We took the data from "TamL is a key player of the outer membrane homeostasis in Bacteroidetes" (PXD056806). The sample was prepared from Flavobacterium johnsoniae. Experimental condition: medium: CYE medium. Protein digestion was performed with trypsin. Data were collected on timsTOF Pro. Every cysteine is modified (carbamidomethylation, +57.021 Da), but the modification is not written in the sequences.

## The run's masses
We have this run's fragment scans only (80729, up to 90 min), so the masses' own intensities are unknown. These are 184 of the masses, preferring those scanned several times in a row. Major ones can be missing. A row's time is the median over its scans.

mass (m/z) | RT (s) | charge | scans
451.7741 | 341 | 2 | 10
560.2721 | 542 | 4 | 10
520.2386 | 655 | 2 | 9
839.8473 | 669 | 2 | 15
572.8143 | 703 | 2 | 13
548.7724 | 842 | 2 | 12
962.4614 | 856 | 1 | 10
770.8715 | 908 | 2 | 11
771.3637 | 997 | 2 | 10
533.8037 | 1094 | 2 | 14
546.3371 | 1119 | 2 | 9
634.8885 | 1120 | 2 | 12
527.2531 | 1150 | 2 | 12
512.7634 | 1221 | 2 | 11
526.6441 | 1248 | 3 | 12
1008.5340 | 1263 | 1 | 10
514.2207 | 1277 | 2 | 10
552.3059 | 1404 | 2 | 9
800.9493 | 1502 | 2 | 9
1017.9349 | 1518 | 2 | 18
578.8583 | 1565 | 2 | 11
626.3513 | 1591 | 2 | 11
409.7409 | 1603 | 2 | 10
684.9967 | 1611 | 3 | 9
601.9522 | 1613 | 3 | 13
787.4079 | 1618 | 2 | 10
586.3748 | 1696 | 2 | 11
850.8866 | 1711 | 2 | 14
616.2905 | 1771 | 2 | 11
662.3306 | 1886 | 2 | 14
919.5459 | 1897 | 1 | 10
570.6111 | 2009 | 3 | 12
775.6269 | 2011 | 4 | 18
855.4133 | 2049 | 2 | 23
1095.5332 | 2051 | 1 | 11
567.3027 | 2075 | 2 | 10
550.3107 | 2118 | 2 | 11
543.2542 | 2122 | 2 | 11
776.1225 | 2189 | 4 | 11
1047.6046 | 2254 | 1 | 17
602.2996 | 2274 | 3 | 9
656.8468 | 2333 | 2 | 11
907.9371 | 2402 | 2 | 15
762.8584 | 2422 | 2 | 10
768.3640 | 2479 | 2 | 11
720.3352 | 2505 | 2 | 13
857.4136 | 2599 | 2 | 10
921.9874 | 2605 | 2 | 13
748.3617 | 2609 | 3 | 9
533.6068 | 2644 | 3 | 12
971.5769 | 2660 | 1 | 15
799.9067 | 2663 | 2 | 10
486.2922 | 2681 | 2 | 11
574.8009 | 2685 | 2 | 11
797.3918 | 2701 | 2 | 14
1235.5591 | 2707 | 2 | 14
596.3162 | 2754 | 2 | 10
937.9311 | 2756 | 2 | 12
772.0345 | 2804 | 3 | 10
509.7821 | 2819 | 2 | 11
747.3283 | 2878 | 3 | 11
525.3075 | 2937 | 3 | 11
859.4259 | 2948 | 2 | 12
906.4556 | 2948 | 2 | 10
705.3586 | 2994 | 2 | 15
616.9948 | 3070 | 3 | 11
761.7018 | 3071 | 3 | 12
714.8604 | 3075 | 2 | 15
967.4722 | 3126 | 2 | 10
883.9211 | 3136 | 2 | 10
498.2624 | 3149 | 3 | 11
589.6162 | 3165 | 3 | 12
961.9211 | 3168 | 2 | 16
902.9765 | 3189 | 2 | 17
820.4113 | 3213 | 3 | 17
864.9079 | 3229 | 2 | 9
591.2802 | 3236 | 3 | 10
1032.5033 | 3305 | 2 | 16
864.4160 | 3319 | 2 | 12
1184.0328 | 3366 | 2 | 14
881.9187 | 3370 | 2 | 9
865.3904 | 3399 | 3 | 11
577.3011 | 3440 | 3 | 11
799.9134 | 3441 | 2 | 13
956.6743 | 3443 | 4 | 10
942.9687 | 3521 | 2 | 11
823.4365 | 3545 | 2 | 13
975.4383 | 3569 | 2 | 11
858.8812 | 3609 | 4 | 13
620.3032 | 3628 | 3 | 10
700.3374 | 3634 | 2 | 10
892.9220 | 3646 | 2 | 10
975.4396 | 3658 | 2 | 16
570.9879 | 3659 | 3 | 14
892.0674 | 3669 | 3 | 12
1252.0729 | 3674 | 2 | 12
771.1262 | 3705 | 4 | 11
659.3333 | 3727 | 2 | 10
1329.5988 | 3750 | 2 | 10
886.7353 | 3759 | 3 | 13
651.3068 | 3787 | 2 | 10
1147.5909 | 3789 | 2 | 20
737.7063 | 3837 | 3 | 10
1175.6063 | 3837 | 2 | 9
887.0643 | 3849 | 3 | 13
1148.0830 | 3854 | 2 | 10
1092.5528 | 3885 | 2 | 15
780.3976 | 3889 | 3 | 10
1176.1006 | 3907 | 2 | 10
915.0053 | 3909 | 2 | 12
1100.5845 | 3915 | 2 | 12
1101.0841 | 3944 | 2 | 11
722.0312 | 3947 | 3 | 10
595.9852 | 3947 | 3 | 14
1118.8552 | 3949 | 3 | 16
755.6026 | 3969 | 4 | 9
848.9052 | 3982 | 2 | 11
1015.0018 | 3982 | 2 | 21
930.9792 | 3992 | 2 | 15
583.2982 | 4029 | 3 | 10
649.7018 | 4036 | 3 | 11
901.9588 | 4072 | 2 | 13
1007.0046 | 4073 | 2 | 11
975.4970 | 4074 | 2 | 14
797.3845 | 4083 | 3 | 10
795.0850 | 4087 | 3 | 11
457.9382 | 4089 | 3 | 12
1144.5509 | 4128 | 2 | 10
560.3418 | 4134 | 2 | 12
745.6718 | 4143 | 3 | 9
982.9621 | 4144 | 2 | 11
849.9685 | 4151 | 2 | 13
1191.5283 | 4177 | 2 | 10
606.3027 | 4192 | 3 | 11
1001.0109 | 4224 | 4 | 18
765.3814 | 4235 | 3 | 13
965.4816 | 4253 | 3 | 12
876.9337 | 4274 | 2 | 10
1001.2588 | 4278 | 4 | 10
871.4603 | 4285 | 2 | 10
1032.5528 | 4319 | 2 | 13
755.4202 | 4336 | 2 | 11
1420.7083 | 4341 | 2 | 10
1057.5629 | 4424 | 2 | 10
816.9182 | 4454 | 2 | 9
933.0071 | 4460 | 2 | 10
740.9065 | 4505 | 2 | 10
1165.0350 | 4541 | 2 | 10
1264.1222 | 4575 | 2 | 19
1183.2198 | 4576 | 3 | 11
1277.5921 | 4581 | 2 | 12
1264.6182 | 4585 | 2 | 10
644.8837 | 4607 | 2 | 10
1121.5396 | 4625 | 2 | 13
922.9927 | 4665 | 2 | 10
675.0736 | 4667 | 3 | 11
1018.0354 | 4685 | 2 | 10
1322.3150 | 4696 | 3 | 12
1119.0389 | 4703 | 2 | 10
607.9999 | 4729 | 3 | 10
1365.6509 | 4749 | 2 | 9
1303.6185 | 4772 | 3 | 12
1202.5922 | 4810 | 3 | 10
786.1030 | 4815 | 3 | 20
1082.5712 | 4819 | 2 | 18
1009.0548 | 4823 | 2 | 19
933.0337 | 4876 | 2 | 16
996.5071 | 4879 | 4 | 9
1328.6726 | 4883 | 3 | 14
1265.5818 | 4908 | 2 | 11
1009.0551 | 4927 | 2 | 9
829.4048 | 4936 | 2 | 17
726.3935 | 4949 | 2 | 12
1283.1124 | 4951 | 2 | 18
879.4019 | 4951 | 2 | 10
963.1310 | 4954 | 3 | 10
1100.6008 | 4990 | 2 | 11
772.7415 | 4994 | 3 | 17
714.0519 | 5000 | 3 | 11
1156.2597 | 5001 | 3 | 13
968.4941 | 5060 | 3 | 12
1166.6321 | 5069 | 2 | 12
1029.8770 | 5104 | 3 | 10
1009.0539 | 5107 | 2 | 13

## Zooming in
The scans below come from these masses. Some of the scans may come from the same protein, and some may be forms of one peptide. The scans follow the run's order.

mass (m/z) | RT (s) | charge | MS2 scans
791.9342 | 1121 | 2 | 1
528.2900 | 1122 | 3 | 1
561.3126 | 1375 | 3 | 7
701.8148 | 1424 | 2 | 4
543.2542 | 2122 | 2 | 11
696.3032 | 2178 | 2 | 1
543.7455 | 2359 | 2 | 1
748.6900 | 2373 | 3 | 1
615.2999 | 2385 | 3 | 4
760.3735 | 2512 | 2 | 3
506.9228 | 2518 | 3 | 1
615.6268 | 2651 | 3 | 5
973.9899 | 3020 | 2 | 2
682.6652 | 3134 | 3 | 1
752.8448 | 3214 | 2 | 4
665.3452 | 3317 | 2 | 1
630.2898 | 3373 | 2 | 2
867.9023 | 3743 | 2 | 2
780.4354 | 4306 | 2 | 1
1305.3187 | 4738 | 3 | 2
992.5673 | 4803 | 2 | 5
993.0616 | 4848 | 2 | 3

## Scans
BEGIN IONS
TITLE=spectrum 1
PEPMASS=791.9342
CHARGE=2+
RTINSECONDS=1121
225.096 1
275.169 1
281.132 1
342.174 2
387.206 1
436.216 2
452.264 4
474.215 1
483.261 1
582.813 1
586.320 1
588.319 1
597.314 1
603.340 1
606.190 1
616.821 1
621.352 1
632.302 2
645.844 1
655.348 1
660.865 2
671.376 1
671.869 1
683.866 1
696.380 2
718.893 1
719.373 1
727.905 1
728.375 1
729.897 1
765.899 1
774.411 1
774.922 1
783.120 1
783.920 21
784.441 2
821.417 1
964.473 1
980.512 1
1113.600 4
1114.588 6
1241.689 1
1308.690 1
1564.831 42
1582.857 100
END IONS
Possible sequences: {"QNVKPENAVQTVGAK": 0.85, "anything else": 0.15}
Ion assignments: 1582.857 parent, 1113.600 y11, 452.264 b4-H2O, 342.174 b3, 696.380 b6, 621.352 y12^2, 275.169 y3, 1241.689 y12, 1308.690 b12, 225.096 b2-H2O, 718.893 y14-H2O^2, 727.905 y14^2, 645.844 b12-H2O^2, 603.340 y6, 586.320 y6-NH3, 980.512 b9

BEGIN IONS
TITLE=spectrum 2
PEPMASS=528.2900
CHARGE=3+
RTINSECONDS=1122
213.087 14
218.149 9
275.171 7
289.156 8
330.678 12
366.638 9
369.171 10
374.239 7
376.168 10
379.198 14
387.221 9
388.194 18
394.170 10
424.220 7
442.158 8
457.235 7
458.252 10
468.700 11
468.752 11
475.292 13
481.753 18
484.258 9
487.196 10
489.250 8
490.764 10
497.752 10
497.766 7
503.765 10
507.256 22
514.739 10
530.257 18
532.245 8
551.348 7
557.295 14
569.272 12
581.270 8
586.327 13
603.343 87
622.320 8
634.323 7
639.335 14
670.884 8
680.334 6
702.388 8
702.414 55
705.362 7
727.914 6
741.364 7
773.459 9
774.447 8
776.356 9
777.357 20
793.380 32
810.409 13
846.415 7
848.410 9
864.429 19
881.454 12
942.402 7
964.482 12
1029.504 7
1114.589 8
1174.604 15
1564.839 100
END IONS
Same neutral mass as scan 1, in a different charge state and at about the same time. Recurring here: that scan's y3, y6 and y14^2.
Possible sequences: {"QNVKPENAVQTVGAK": 0.99}
Ion assignments: 603.343 y6, 702.414 y7, 793.380 b7-NH3, 864.429 b8-NH3, 481.753 b9-H2O^2, 557.295 y11^2, 475.292 y5, 586.327 y6-NH3, 810.409 b7, 881.454 b8, 490.764 b9^2, 218.149 y2, 773.459 y8, 670.884 y13^2, 275.171 y3, 374.239 y4, 727.914 y14^2

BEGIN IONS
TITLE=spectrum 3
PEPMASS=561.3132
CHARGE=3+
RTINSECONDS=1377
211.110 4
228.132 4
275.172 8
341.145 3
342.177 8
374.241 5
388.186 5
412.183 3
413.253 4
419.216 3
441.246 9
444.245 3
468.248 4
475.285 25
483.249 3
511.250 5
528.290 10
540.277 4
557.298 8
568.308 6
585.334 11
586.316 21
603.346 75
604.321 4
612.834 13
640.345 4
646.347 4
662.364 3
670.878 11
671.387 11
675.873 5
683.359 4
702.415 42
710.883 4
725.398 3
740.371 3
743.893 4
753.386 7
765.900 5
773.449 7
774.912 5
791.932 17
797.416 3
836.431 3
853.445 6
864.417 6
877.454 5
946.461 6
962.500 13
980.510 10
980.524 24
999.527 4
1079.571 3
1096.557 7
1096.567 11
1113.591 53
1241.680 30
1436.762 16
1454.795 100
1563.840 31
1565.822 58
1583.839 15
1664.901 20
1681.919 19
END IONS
Compared with scan 1, the neutral mass is about 99.06 Da heavier. Shared peaks include scan 1's y3, y6, y11 and y12. Moved by the same mass, divided by the ion's charge: that scan's b3 to 441.246 (b4 here), b9 to 1079.571 (b10 here), y12^2 to 670.878 (y13^2 here).
Possible sequences: {"VQNVKPENAVQTVGAK": 0.99}
Ion assignments: 1454.795 y14, 603.346 y6, 1565.822 y15-NH3, 1113.591 y11, 702.415 y7, 1241.680 y12, 475.285 y5, 586.316 y6-NH3, 1681.919 parent, 791.932 y15^2, 612.834 y12-NH3^2, 962.500 b9-H2O, 670.878 y13^2, 585.334 y6-H2O, 1096.567 y11-NH3, 980.510 b9, 528.290 y15^3, 441.246 b4, 557.298 y11^2, 342.177 b3, 275.172 y3, 773.449 y8, 374.241 y4, 511.250 internal-PENAV, 228.132 b2, 413.253 a4, 211.110 b2-NH3, 604.321 b11^2, 341.145 internal-PEN, 1079.571 b10, 412.183 internal-PENA, 662.364 y13-NH3^2, 444.245 y9^2

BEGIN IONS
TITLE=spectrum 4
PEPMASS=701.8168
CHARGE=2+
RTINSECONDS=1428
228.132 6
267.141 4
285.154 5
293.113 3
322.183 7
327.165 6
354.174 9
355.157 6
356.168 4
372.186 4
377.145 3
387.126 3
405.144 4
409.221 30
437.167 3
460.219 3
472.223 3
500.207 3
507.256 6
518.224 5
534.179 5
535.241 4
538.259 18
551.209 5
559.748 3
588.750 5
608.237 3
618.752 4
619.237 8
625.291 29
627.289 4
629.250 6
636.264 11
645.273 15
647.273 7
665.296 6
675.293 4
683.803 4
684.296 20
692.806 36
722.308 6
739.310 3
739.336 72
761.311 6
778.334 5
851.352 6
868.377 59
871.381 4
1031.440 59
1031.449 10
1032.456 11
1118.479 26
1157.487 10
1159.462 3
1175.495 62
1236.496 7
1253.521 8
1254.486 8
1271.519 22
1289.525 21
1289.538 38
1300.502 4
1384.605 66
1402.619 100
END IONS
Possible sequences: {"INGSYENSESFR": 0.99}
Ion assignments: 1402.619 parent, 739.336 y6, 1175.495 y10, 868.377 y7, 1031.440 y8, 1289.538 y11, 692.806 parent-H2O^2, 409.221 y3, 625.291 y5, 1118.479 y9, 1271.519 y11-H2O, 538.259 y4, 645.273 y11^2, 636.264 y11-H2O^2, 1157.487 y10-H2O, 354.174 b4-H2O, 322.183 y2, 647.273 b6-NH3, 722.308 y6-NH3, 507.256 a5, 228.132 b2, 355.157 b4-NH3, 761.311 b7-NH3, 851.352 y7-NH3, 285.154 b3, 778.334 b7, 518.224 b5-NH3, 372.186 b4, 535.241 b5, 267.141 b3-H2O, 437.167 internal-GSYE, 293.113 internal-YE

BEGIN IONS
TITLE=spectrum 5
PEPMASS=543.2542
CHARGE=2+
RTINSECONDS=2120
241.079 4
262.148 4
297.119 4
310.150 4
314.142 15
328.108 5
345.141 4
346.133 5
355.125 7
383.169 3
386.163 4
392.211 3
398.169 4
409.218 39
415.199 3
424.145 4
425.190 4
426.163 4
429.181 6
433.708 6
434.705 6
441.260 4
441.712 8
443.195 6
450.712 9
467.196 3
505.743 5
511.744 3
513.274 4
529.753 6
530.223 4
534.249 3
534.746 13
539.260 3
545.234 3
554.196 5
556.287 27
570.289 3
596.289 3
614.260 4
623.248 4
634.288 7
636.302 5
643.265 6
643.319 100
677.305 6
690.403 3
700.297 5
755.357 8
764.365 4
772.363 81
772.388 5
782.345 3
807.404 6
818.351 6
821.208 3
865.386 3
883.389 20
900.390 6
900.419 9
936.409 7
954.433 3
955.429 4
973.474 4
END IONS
Possible sequences: {"GGAQESFFSR": 0.99}
Ion assignments: 643.319 y5, 772.363 y6, 409.218 y3, 556.287 y4, 883.389 y7-NH3, 314.142 b4, 534.746 parent-NH3^2, 450.712 y7^2, 900.419 y7, 441.712 y7-H2O^2, 443.195 b5, 505.743 y9-H2O^2, 345.141 internal-QES, 426.163 b5-NH3, 262.148 y2, 297.119 b4-NH3, 530.223 b6, 539.260 y4-NH3, 954.433 y8-NH3, 534.249 parent-H2O^2

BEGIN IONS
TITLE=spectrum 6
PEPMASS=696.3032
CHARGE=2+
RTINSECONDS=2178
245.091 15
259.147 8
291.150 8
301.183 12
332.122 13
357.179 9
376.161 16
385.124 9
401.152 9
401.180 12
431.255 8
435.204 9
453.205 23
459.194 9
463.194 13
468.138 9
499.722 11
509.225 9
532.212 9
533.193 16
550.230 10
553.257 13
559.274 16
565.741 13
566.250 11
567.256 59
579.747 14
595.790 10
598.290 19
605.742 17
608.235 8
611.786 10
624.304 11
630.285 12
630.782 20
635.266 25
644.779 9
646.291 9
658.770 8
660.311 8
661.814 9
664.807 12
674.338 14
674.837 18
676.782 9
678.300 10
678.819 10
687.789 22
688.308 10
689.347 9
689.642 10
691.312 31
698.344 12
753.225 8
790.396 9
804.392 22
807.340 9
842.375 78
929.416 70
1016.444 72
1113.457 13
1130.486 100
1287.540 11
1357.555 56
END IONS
Possible sequences: {"NFNSSFQNYDR": 0.99}
Ion assignments: 1130.486 y9, 842.375 y6, 1016.444 y8, 929.416 y7, 567.256 y4, 453.205 y3, 687.789 parent-NH3^2, 376.161 b3, 533.193 b5-NH3, 245.091 b2-NH3, 463.194 b4, 565.741 y9^2, 1113.457 y9-NH3, 630.285 y10-H2O^2, 499.722 y8-H2O^2, 550.230 b5, 435.204 y3-H2O, 807.340 b7-H2O, 532.212 b5-H2O

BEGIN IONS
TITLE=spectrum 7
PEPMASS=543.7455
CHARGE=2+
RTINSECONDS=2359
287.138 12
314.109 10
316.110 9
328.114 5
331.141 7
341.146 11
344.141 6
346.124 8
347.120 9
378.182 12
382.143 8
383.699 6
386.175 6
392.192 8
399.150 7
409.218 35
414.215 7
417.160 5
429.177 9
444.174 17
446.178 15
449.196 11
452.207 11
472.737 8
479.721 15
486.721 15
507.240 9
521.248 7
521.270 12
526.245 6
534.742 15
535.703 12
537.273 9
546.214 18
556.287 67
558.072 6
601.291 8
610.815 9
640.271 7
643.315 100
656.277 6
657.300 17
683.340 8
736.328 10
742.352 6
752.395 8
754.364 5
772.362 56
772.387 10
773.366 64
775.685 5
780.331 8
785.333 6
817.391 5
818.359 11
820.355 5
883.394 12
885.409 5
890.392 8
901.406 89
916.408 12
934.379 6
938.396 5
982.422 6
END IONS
Compared with scan 5, the neutral mass is about 0.98 Da heavier. The peaks in common include that scan's y3, y4, y5 and y6. Shifted by that mass: that scan's b5 to 444.174, y7 to 901.406.
Possible sequences: {"GGAQ[+0.9840]ESFFSR": 0.99}
Ion assignments: 643.315 y5, 901.406 y7, 556.287 y4, 772.362 y6, 409.218 y3, 444.174 b5, 486.721 y8^2, 534.742 parent-H2O^2, 883.394 y7-H2O, 346.124 internal-Q[+0.9840]ES, 392.192 y3-NH3, 328.114 internal-Q[+0.9840]ES-H2O, 417.160 internal-AQ[+0.9840]ES, 754.364 y6-H2O

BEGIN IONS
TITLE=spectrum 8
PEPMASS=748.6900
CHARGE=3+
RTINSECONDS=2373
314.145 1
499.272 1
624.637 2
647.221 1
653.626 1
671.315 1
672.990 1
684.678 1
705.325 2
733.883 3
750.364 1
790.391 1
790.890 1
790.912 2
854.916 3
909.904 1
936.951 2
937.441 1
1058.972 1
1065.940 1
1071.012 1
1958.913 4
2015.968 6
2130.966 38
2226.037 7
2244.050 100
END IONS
Possible sequences: {"IN[+0.9840]GSYENSESFRDVVKNER": 0.65, "anything else": 0.35}
Ion assignments: 2244.050 parent, 2130.966 y18, 2015.968 y17, 1958.913 y16, 854.916 y14^2, 790.890 y13^2 isotope, 499.272 y8-H2O^2, 790.391 y13^2

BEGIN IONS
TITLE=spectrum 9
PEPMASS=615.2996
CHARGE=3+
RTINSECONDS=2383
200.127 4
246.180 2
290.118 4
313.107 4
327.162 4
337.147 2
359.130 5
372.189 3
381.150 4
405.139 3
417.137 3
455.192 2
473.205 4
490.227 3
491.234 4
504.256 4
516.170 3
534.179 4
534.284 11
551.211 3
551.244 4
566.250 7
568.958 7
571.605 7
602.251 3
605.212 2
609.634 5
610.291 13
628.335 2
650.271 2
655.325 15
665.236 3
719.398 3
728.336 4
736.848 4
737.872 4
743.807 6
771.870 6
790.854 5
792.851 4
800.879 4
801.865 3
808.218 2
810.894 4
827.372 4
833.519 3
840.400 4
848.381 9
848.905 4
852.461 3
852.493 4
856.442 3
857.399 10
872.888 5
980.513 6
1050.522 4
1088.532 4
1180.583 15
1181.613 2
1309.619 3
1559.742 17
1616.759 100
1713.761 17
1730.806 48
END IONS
Against scan 4, this peptide measures about 441.26 Da heavier. Shared peaks include scan 4's b4. Moved by the same mass: scan 4's y6 to 1180.583 (y10 here), y7 to 1309.619 (y11 here), y9 to 1559.742 (y13 here), y10 to 1616.759 (y14 here), y11 to 1730.806 (y15 here).
Possible sequences: {"INGSYENSESFRDVVK": 0.90}
Ion assignments: 1616.759 y14, 1730.806 y15, 1713.761 y15-NH3, 1559.742 y13, 655.325 y11^2, 1180.583 y10, 857.399 y15-NH3^2, 771.870 y13-NH3^2, 609.634 parent-NH3^3, 790.854 b14-H2O^2, 728.336 y12-NH3^2, 840.400 b15-H2O^2, 736.848 y12^2, 1309.619 y11, 372.189 b4, 246.180 y2

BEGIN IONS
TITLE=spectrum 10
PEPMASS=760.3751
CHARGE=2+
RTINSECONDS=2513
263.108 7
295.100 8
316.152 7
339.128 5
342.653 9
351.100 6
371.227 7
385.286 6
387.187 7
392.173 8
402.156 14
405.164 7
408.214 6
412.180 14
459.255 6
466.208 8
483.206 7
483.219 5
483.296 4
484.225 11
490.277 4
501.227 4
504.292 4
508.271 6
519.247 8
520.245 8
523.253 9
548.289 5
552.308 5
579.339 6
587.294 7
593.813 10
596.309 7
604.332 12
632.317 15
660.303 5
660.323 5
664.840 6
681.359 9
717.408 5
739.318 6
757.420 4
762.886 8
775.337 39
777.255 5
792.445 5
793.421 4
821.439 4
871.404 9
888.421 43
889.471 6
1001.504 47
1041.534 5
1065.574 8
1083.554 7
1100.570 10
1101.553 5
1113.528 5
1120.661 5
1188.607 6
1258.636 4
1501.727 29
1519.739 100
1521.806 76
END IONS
Possible sequences: {"SSSASVLLN[+0.9840]HDFNK": 0.90}
Ion assignments: 1519.739 parent, 1001.504 y8, 888.421 y7, 775.337 y6, 632.317 b7, 402.156 b5-H2O, 604.332 a7, 1100.570 y9, 523.253 y4, 871.404 y7-NH3, 519.247 b6, 371.227 internal-ASVL, 1083.554 y9-NH3, 664.840 y12-NH3^2, 660.303 y5, 501.227 b6-H2O, 1258.636 y11

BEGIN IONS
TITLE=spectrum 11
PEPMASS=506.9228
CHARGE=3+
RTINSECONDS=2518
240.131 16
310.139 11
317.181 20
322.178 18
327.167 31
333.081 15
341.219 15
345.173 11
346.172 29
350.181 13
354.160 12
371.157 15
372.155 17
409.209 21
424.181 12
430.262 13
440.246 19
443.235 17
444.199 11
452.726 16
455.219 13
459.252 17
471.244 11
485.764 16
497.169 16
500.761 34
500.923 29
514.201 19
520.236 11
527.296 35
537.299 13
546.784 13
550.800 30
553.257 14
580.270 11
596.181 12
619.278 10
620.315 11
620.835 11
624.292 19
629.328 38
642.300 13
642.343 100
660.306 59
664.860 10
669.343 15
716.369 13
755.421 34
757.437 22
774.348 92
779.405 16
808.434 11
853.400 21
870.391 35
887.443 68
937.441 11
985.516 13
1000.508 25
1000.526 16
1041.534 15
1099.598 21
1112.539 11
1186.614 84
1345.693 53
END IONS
Compared with scan 10, this peptide measures about 0.99 Da lighter. The peaks in common include scan 10's y5. Shifted by that mass: scan 10's y6 to 774.348, y7 to 887.443, y8 to 1000.526.
Possible sequences: {"SSSASVLLNHDFNK": 0.99}
Ion assignments: 774.348 y6, 1186.614 y10, 887.443 y7, 660.306 y5, 629.328 y11^2, 500.761 y8^2, 500.923 parent-H2O^3, 514.201 internal-NHDF, 1000.526 y8, 341.219 internal-LLN, 642.300 y5-H2O, 716.369 y13^2, 345.173 internal-SASV

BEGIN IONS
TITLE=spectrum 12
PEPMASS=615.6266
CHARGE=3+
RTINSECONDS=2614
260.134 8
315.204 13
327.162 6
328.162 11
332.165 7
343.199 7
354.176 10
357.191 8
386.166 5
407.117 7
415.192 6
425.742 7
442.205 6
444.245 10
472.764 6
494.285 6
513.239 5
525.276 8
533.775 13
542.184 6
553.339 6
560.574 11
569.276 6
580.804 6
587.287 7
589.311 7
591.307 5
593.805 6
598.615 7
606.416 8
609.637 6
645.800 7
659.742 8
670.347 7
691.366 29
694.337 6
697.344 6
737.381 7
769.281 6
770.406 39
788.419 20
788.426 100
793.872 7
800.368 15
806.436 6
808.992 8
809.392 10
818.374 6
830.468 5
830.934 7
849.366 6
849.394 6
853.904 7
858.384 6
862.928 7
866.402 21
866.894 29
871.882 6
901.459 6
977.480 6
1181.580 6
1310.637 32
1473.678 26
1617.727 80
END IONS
Relative to scan 4, this peptide measures about 442.24 Da heavier. Shifted by that mass, divided by the ion's charge: scan 4's y6 to 1181.580 (y10 here), y7 to 1310.637 (y11 here), y8 to 1473.678 (y12 here), y10 to 1617.727 (y14 here), y11^2 to 866.402 (y15^2 here).
Possible sequences: {"INGSYEN[+0.9840]SESFRDVVK": 0.85, "anything else": 0.15}
Ion assignments: 1617.727 y14, 1310.637 y11, 1473.678 y12, 866.402 y15^2, 800.368 y14-H2O^2, 533.775 y9^2, 354.176 b4-H2O, 525.276 y9-NH3^2, 425.742 y7^2, 1181.580 y10

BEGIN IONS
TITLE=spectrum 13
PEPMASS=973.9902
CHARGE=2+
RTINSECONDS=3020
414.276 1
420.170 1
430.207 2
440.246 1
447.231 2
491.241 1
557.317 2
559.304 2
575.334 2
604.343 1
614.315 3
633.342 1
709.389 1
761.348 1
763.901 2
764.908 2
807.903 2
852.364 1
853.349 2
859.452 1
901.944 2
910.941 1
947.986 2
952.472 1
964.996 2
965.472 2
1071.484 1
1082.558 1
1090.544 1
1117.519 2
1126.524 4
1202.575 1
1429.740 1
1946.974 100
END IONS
Possible sequences: {"SSSASVLLNHDFNKNWK": 0.90}
Ion assignments: 1946.974 parent, 614.315 b7-H2O, 964.996 parent-H2O^2, 575.334 y4, 447.231 y3, 557.317 y4-H2O, 430.207 y3-NH3, 807.903 b15^2, 965.472 parent-NH3^2, 420.170 b5, 1071.484 y8-NH3, 859.452 b9, 1202.575 y9

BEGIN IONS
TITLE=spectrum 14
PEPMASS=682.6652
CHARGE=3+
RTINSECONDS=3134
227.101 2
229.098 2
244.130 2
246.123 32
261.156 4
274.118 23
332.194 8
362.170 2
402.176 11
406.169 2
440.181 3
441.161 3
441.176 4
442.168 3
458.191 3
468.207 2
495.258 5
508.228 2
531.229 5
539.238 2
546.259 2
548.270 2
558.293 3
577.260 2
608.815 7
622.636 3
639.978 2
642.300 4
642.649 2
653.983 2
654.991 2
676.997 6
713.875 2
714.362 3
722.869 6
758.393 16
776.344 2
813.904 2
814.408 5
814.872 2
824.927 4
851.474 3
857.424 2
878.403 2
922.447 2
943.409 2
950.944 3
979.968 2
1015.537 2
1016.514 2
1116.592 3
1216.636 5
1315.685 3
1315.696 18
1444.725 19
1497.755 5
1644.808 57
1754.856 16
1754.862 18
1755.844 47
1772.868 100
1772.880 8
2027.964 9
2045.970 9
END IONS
Possible sequences: {"SWQEAEVTTYKEVYANK": 0.99}
Ion assignments: 1772.868 y15, 1644.808 y14, 1755.844 y15-NH3, 246.123 a2, 274.118 b2, 1444.725 y12, 1754.862 y15-H2O, 758.393 y13^2, 402.176 b3, 332.194 y3, 608.815 y10^2, 676.997 parent-NH3^3, 722.869 y12^2, 495.258 y4, 1497.755 y13-H2O, 1216.636 y10, 814.408 y14-NH3^2, 531.229 b4, 261.156 y2, 851.474 y7, 458.191 internal-QEAE, 714.362 y12-NH3^2, 558.293 y9^2, 1315.685 y11, 813.904 y14-H2O^2, 979.968 y16^2, 244.130 y2-NH3, 713.875 y12-H2O^2

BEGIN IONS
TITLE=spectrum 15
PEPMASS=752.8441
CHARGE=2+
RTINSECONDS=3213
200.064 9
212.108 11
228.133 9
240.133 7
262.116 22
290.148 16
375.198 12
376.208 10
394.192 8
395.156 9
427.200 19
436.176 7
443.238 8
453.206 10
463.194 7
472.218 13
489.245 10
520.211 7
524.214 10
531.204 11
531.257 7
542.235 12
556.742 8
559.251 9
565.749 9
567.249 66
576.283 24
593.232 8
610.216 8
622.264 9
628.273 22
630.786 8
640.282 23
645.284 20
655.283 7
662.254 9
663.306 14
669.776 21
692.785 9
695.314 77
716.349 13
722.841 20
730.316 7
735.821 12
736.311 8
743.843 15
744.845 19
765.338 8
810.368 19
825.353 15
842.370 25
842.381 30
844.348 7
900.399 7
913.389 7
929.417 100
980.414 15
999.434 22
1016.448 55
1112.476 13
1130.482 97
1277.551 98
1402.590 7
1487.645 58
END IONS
Compared with scan 6, this peptide measures about 113.08 Da heavier. Shared peaks include that scan's y3, y4, y6, y7, y8, y9 and y9^2. Moved by the same mass: scan 6's b3 to 489.245 (b4 here), b4 to 576.283 (b5 here), b5 to 663.306 (b6 here).
Possible sequences: {"LNFNSSFQNYDR": 0.99}
Ion assignments: 929.417 y7, 1277.551 y10, 1130.482 y9, 695.314 y5, 567.249 y4, 1016.448 y8, 842.381 y6, 576.283 b5, 999.434 y8-NH3, 262.116 internal-NF, 810.368 b7, 290.148 y2, 743.843 parent-H2O^2, 825.353 y6-NH3, 663.306 b6, 472.218 b4-NH3, 1112.476 y9-H2O, 375.198 b3, 489.245 b4, 453.206 y3, 559.251 b5-NH3, 228.133 b2, 565.749 y9^2, 556.742 y9-H2O^2, 436.176 y3-NH3, 463.194 internal-NFNS

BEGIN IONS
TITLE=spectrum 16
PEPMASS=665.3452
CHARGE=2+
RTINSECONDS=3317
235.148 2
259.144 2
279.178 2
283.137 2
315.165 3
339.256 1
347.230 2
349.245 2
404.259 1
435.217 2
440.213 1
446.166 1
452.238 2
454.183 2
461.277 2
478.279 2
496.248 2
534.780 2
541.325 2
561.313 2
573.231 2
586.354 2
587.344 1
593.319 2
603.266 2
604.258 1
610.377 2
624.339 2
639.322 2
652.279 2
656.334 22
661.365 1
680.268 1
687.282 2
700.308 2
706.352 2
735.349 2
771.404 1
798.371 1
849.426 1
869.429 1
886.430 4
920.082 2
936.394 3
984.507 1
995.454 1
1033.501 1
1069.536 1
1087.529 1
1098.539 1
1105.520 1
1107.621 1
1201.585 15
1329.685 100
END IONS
Possible sequences: {"KPAFDFYGGLSK": 0.99}
Ion assignments: 1329.685 parent, 656.334 parent-H2O^2, 1201.585 y11, 886.430 y8, 315.165 internal-GGLS, 624.339 y6, 435.217 b7^2, 706.352 b6, 347.230 y3, 279.178 b3-H2O, 461.277 y5, 1087.529 y10-NH3, 869.429 b7, 771.404 y7, 1033.501 y9

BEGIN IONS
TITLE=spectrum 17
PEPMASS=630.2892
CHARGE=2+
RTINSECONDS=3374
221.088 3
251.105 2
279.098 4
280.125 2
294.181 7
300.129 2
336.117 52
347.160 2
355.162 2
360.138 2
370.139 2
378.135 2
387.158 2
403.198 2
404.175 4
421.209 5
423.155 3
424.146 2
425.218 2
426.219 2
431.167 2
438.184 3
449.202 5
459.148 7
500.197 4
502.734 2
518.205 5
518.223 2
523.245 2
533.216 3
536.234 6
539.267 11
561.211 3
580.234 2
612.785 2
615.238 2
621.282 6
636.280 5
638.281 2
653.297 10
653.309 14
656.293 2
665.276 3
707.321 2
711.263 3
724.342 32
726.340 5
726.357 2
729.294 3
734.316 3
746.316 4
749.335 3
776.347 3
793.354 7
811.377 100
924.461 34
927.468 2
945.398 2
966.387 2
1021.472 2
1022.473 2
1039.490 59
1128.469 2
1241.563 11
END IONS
Possible sequences: {"GYDLSANNMFK": 0.99}
Ion assignments: 811.377 y7, 1039.490 y9, 336.117 b3, 924.461 y8, 724.342 y6, 653.309 y5, 539.267 y4, 294.181 y2, 793.354 y7-H2O, 621.282 parent-H2O^2, 536.234 b5, 636.280 y5-NH3, 421.209 a4, 449.202 b4, 279.098 internal-YD, 221.088 b2, 300.129 internal-ANN, 518.223 b5-H2O, 966.387 b9, 1022.473 y9-NH3, 425.218 y3, 1021.472 y9-H2O, 431.167 internal-ANNM, 707.321 y6-NH3

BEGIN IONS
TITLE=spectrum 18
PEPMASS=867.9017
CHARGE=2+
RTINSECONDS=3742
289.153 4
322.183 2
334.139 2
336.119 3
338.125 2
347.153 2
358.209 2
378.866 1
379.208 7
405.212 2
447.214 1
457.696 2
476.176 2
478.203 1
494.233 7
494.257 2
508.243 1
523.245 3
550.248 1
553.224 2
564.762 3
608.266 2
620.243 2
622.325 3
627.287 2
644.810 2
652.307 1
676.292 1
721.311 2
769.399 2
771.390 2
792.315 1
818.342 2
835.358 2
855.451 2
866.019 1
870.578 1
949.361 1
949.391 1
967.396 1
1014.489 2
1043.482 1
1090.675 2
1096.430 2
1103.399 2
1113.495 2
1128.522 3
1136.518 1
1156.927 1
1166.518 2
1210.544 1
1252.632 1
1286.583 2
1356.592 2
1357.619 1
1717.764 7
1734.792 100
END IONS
Against scan 17, this peptide measures about 475.22 Da heavier. Shared peaks include that scan's b3. Shifted by that mass: that scan's y2 to 769.399 (y6 here), y4 to 1014.489 (y8 here), y5 to 1128.522 (y9 here), y7 to 1286.583 (y11 here).
Possible sequences: {"GYDLSANNMFKN[+0.9840]GFR": 0.99}
Ion assignments: 1734.792 parent, 379.208 y3, 494.233 y4, 1128.522 y9, 564.762 y9^2, 622.325 y5, 336.119 b3, 1014.489 y8, 322.183 y2, 721.311 b7, 1286.583 y11, 769.399 y6, 818.342 b8-NH3, 1356.592 b12, 1096.430 b10-NH3, 835.358 b8, 949.361 b9-NH3

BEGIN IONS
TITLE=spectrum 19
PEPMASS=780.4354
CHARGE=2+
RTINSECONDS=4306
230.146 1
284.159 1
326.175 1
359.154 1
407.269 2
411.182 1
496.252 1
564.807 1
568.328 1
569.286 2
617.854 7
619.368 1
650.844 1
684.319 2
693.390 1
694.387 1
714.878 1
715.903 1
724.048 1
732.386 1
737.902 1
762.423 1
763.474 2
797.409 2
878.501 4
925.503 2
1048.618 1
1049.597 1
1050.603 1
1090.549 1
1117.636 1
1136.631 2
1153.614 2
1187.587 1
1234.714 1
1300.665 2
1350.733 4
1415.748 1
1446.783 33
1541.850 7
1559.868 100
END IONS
Possible sequences: {"IPDVSGLDKVEFLK": 0.99}
Ion assignments: 1559.868 parent, 1446.783 y13, 617.854 y11^2, 878.501 y7, 569.286 b6, 1153.614 b11, 797.409 b8, 925.503 b9, 407.269 y3, 1300.665 b12, 763.474 y6, 568.328 y10^2, 1117.636 y10-H2O, 650.844 b12^2, 1234.714 y11, 1048.618 y9, 326.175 b3, 714.878 y13-H2O^2

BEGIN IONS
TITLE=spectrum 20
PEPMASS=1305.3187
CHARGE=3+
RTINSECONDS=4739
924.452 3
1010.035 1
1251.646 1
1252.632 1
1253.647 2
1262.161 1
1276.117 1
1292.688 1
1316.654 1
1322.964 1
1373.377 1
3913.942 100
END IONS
Possible sequences: {"DNGEWTRPLVQNENLEQILGDQISLQGNFNTGSVK": 0.60, "anything else": 0.40}
Ion assignments: 3913.942 parent, 1252.632 y23^2, 1010.035 y19^2, 1251.646 y12

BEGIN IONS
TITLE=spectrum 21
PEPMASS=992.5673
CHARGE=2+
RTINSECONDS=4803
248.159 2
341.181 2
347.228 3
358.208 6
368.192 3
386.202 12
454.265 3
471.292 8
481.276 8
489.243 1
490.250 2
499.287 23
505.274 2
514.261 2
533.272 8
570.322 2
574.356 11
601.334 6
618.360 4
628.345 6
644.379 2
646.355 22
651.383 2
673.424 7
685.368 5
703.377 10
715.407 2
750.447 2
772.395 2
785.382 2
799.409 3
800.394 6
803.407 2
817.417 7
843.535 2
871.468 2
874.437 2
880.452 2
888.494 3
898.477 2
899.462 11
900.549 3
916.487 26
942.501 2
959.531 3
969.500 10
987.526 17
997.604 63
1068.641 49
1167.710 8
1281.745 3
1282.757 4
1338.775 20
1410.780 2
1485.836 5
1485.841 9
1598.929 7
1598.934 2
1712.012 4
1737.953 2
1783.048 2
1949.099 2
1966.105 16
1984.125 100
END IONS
Possible sequences: {"GGSALLFGNVAPGGIVNLVTK": 0.99}
Ion assignments: 1984.125 parent, 997.604 y10, 1068.641 y11, 916.487 b10, 499.287 b6, 646.355 b7, 1338.775 y14, 987.526 b11, 386.202 b5, 899.462 b10-NH3, 574.356 y5, 703.377 b8, 1485.841 y15, 471.292 a6, 1167.710 y12, 481.276 b6-H2O, 817.417 b9, 673.424 y6, 1598.929 y16, 628.345 b7-H2O, 358.208 a5, 800.394 b9-NH3, 685.368 b8-H2O, 618.360 a7, 1282.757 y13 isotope, 1712.012 y17, 347.228 y3, 368.192 b5-H2O, 900.549 y9, 959.531 a11, 888.494 a10, 1281.745 y13, 799.409 b9-H2O, 843.535 y8, 1410.780 b16, 898.477 b10-H2O, 248.159 y2, 1783.048 y18

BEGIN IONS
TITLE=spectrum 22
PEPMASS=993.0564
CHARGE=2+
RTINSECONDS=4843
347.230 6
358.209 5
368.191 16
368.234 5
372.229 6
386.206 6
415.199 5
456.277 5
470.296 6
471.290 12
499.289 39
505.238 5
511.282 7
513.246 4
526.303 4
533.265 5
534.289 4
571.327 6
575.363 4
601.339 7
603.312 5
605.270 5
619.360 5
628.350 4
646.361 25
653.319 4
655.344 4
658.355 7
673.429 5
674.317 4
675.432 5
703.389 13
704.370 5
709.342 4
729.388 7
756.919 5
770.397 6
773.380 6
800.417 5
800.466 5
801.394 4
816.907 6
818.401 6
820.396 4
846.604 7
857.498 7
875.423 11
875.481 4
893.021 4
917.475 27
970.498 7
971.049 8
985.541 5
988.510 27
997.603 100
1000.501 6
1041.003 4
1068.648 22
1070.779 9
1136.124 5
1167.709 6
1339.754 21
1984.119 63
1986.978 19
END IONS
Against scan 21, this peptide measures about 0.98 Da heavier. Recurring here: scan 21's b6, b7, b8, y3, y6, y10, y11 and y12. Moved by the same mass: that scan's b9 to 818.401, b10 to 917.475, b11 to 988.510, y14 to 1339.754.
Possible sequences: {"GGSALLFGN[+0.9840]VAPGGIVNLVTK": 0.85, "anything else": 0.15}
Ion assignments: 997.603 y10, 499.289 b6, 917.475 b10, 988.510 b11, 646.361 b7, 1068.648 y11, 1339.754 y14, 368.191 b5-H2O, 703.389 b8, 970.498 b11-H2O, 818.401 b9, 1167.709 y12, 347.230 y3, 386.206 b5, 358.209 a5, 673.429 y6, 800.466 y16^2, 526.303 y11-NH3^2, 575.363 y12-H2O^2, 628.350 b7-H2O

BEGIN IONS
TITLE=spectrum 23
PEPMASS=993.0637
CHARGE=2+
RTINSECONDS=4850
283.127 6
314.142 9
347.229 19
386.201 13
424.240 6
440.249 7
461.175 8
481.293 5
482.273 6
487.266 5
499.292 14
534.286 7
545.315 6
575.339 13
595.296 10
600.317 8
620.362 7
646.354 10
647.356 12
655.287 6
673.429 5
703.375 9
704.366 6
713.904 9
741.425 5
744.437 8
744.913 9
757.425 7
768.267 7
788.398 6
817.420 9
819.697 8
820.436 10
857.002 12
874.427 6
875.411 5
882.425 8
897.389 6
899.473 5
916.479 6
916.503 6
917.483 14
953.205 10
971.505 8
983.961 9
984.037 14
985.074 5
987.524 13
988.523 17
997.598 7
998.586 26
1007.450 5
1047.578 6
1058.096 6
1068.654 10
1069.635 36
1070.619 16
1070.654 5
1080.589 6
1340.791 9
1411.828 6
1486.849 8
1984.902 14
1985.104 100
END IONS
The same precursor as scan 22 and at about the same time. A modification may sit on another residue here, which would move the fragments between the two sites. Shared peaks include that scan's b5, b6, b7, b8 and y3.
Possible sequences: {"GGSALLFGNVAPGGIVN[+0.9840]LVTK": 0.95}
Ion assignments: 1985.104 parent, 1069.635 y11, 998.586 y10, 347.229 y3, 499.292 b6, 987.524 b11, 386.201 b5, 575.339 y5, 857.002 y17^2, 646.354 b7, 703.375 b8, 817.420 b9, 916.479 b10

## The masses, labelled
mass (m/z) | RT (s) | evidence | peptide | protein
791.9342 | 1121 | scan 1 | QNVKPENAVQTVGAK | TonB-dependent siderophore receptor (A5FHK7)
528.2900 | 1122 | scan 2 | QNVKPENAVQTVGAK | TonB-dependent siderophore receptor (A5FHK7)
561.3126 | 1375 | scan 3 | VQNVKPENAVQTVGAK | TonB-dependent siderophore receptor (A5FHK7)
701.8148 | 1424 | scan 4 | INGSYENSESFR | TonB-dependent siderophore receptor (A5FHK7)
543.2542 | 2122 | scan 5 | GGAQESFFSR | TonB-dependent siderophore receptor (A5FHK7)
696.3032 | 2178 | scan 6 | NFNSSFQNYDR | TonB-dependent siderophore receptor (A5FHK7)
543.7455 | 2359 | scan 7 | GGAQ[+0.9840]ESFFSR | TonB-dependent siderophore receptor (A5FHK7)
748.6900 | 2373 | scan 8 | IN[+0.9840]GSYENSESFRDVVKNER (uncertain) | TonB-dependent siderophore receptor (A5FHK7), if the peptide is right
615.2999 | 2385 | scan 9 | INGSYENSESFRDVVK | TonB-dependent siderophore receptor (A5FHK7)
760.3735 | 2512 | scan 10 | SSSASVLLN[+0.9840]HDFNK | TonB-dependent siderophore receptor (A5FHK7)
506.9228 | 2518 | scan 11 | SSSASVLLNHDFNK | TonB-dependent siderophore receptor (A5FHK7)
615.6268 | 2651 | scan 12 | INGSYEN[+0.9840]SESFRDVVK | TonB-dependent siderophore receptor (A5FHK7)
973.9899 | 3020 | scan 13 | SSSASVLLNHDFNKNWK | TonB-dependent siderophore receptor (A5FHK7)
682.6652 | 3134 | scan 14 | SWQEAEVTTYKEVYANK | TonB-dependent siderophore receptor (A5FHK7)
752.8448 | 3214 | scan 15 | LNFNSSFQNYDR | TonB-dependent siderophore receptor (A5FHK7)
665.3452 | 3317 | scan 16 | KPAFDFYGGLSK | TonB-dependent siderophore receptor (A5FHK7)
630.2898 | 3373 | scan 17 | GYDLSANNMFK | TonB-dependent siderophore receptor (A5FHK7)
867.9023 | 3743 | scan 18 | GYDLSANNMFKN[+0.9840]GFR | TonB-dependent siderophore receptor (A5FHK7)
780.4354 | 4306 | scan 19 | IPDVSGLDKVEFLK | TonB-dependent siderophore receptor (A5FHK7)
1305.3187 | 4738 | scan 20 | DNGEWTRPLVQNENLEQILGDQISLQGNFNTGSVK (uncertain) | TonB-dependent siderophore receptor (A5FHK7), if the peptide is right
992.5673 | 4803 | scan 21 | GGSALLFGNVAPGGIVNLVTK | TonB-dependent siderophore receptor (A5FHK7)
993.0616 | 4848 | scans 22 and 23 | GGSALLFGNVAPGGIVN[+0.9840]LVTK | TonB-dependent siderophore receptor (A5FHK7)

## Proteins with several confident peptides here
- Scans 1, 2, 3, 4, 5, 6, 7, 9, 10, 11, 12, 13, 14, 15, 16, 17, 18, 19, 21, 22 and 23: 15 peptides of TonB-dependent siderophore receptor (Fjoh_2280, A5FHK7). These scans cover residues 105-129, 135-169, 190-201, 207-222, 286-314 and 443-475 of its 742 residues. Scans 8 and 20 may belong here too.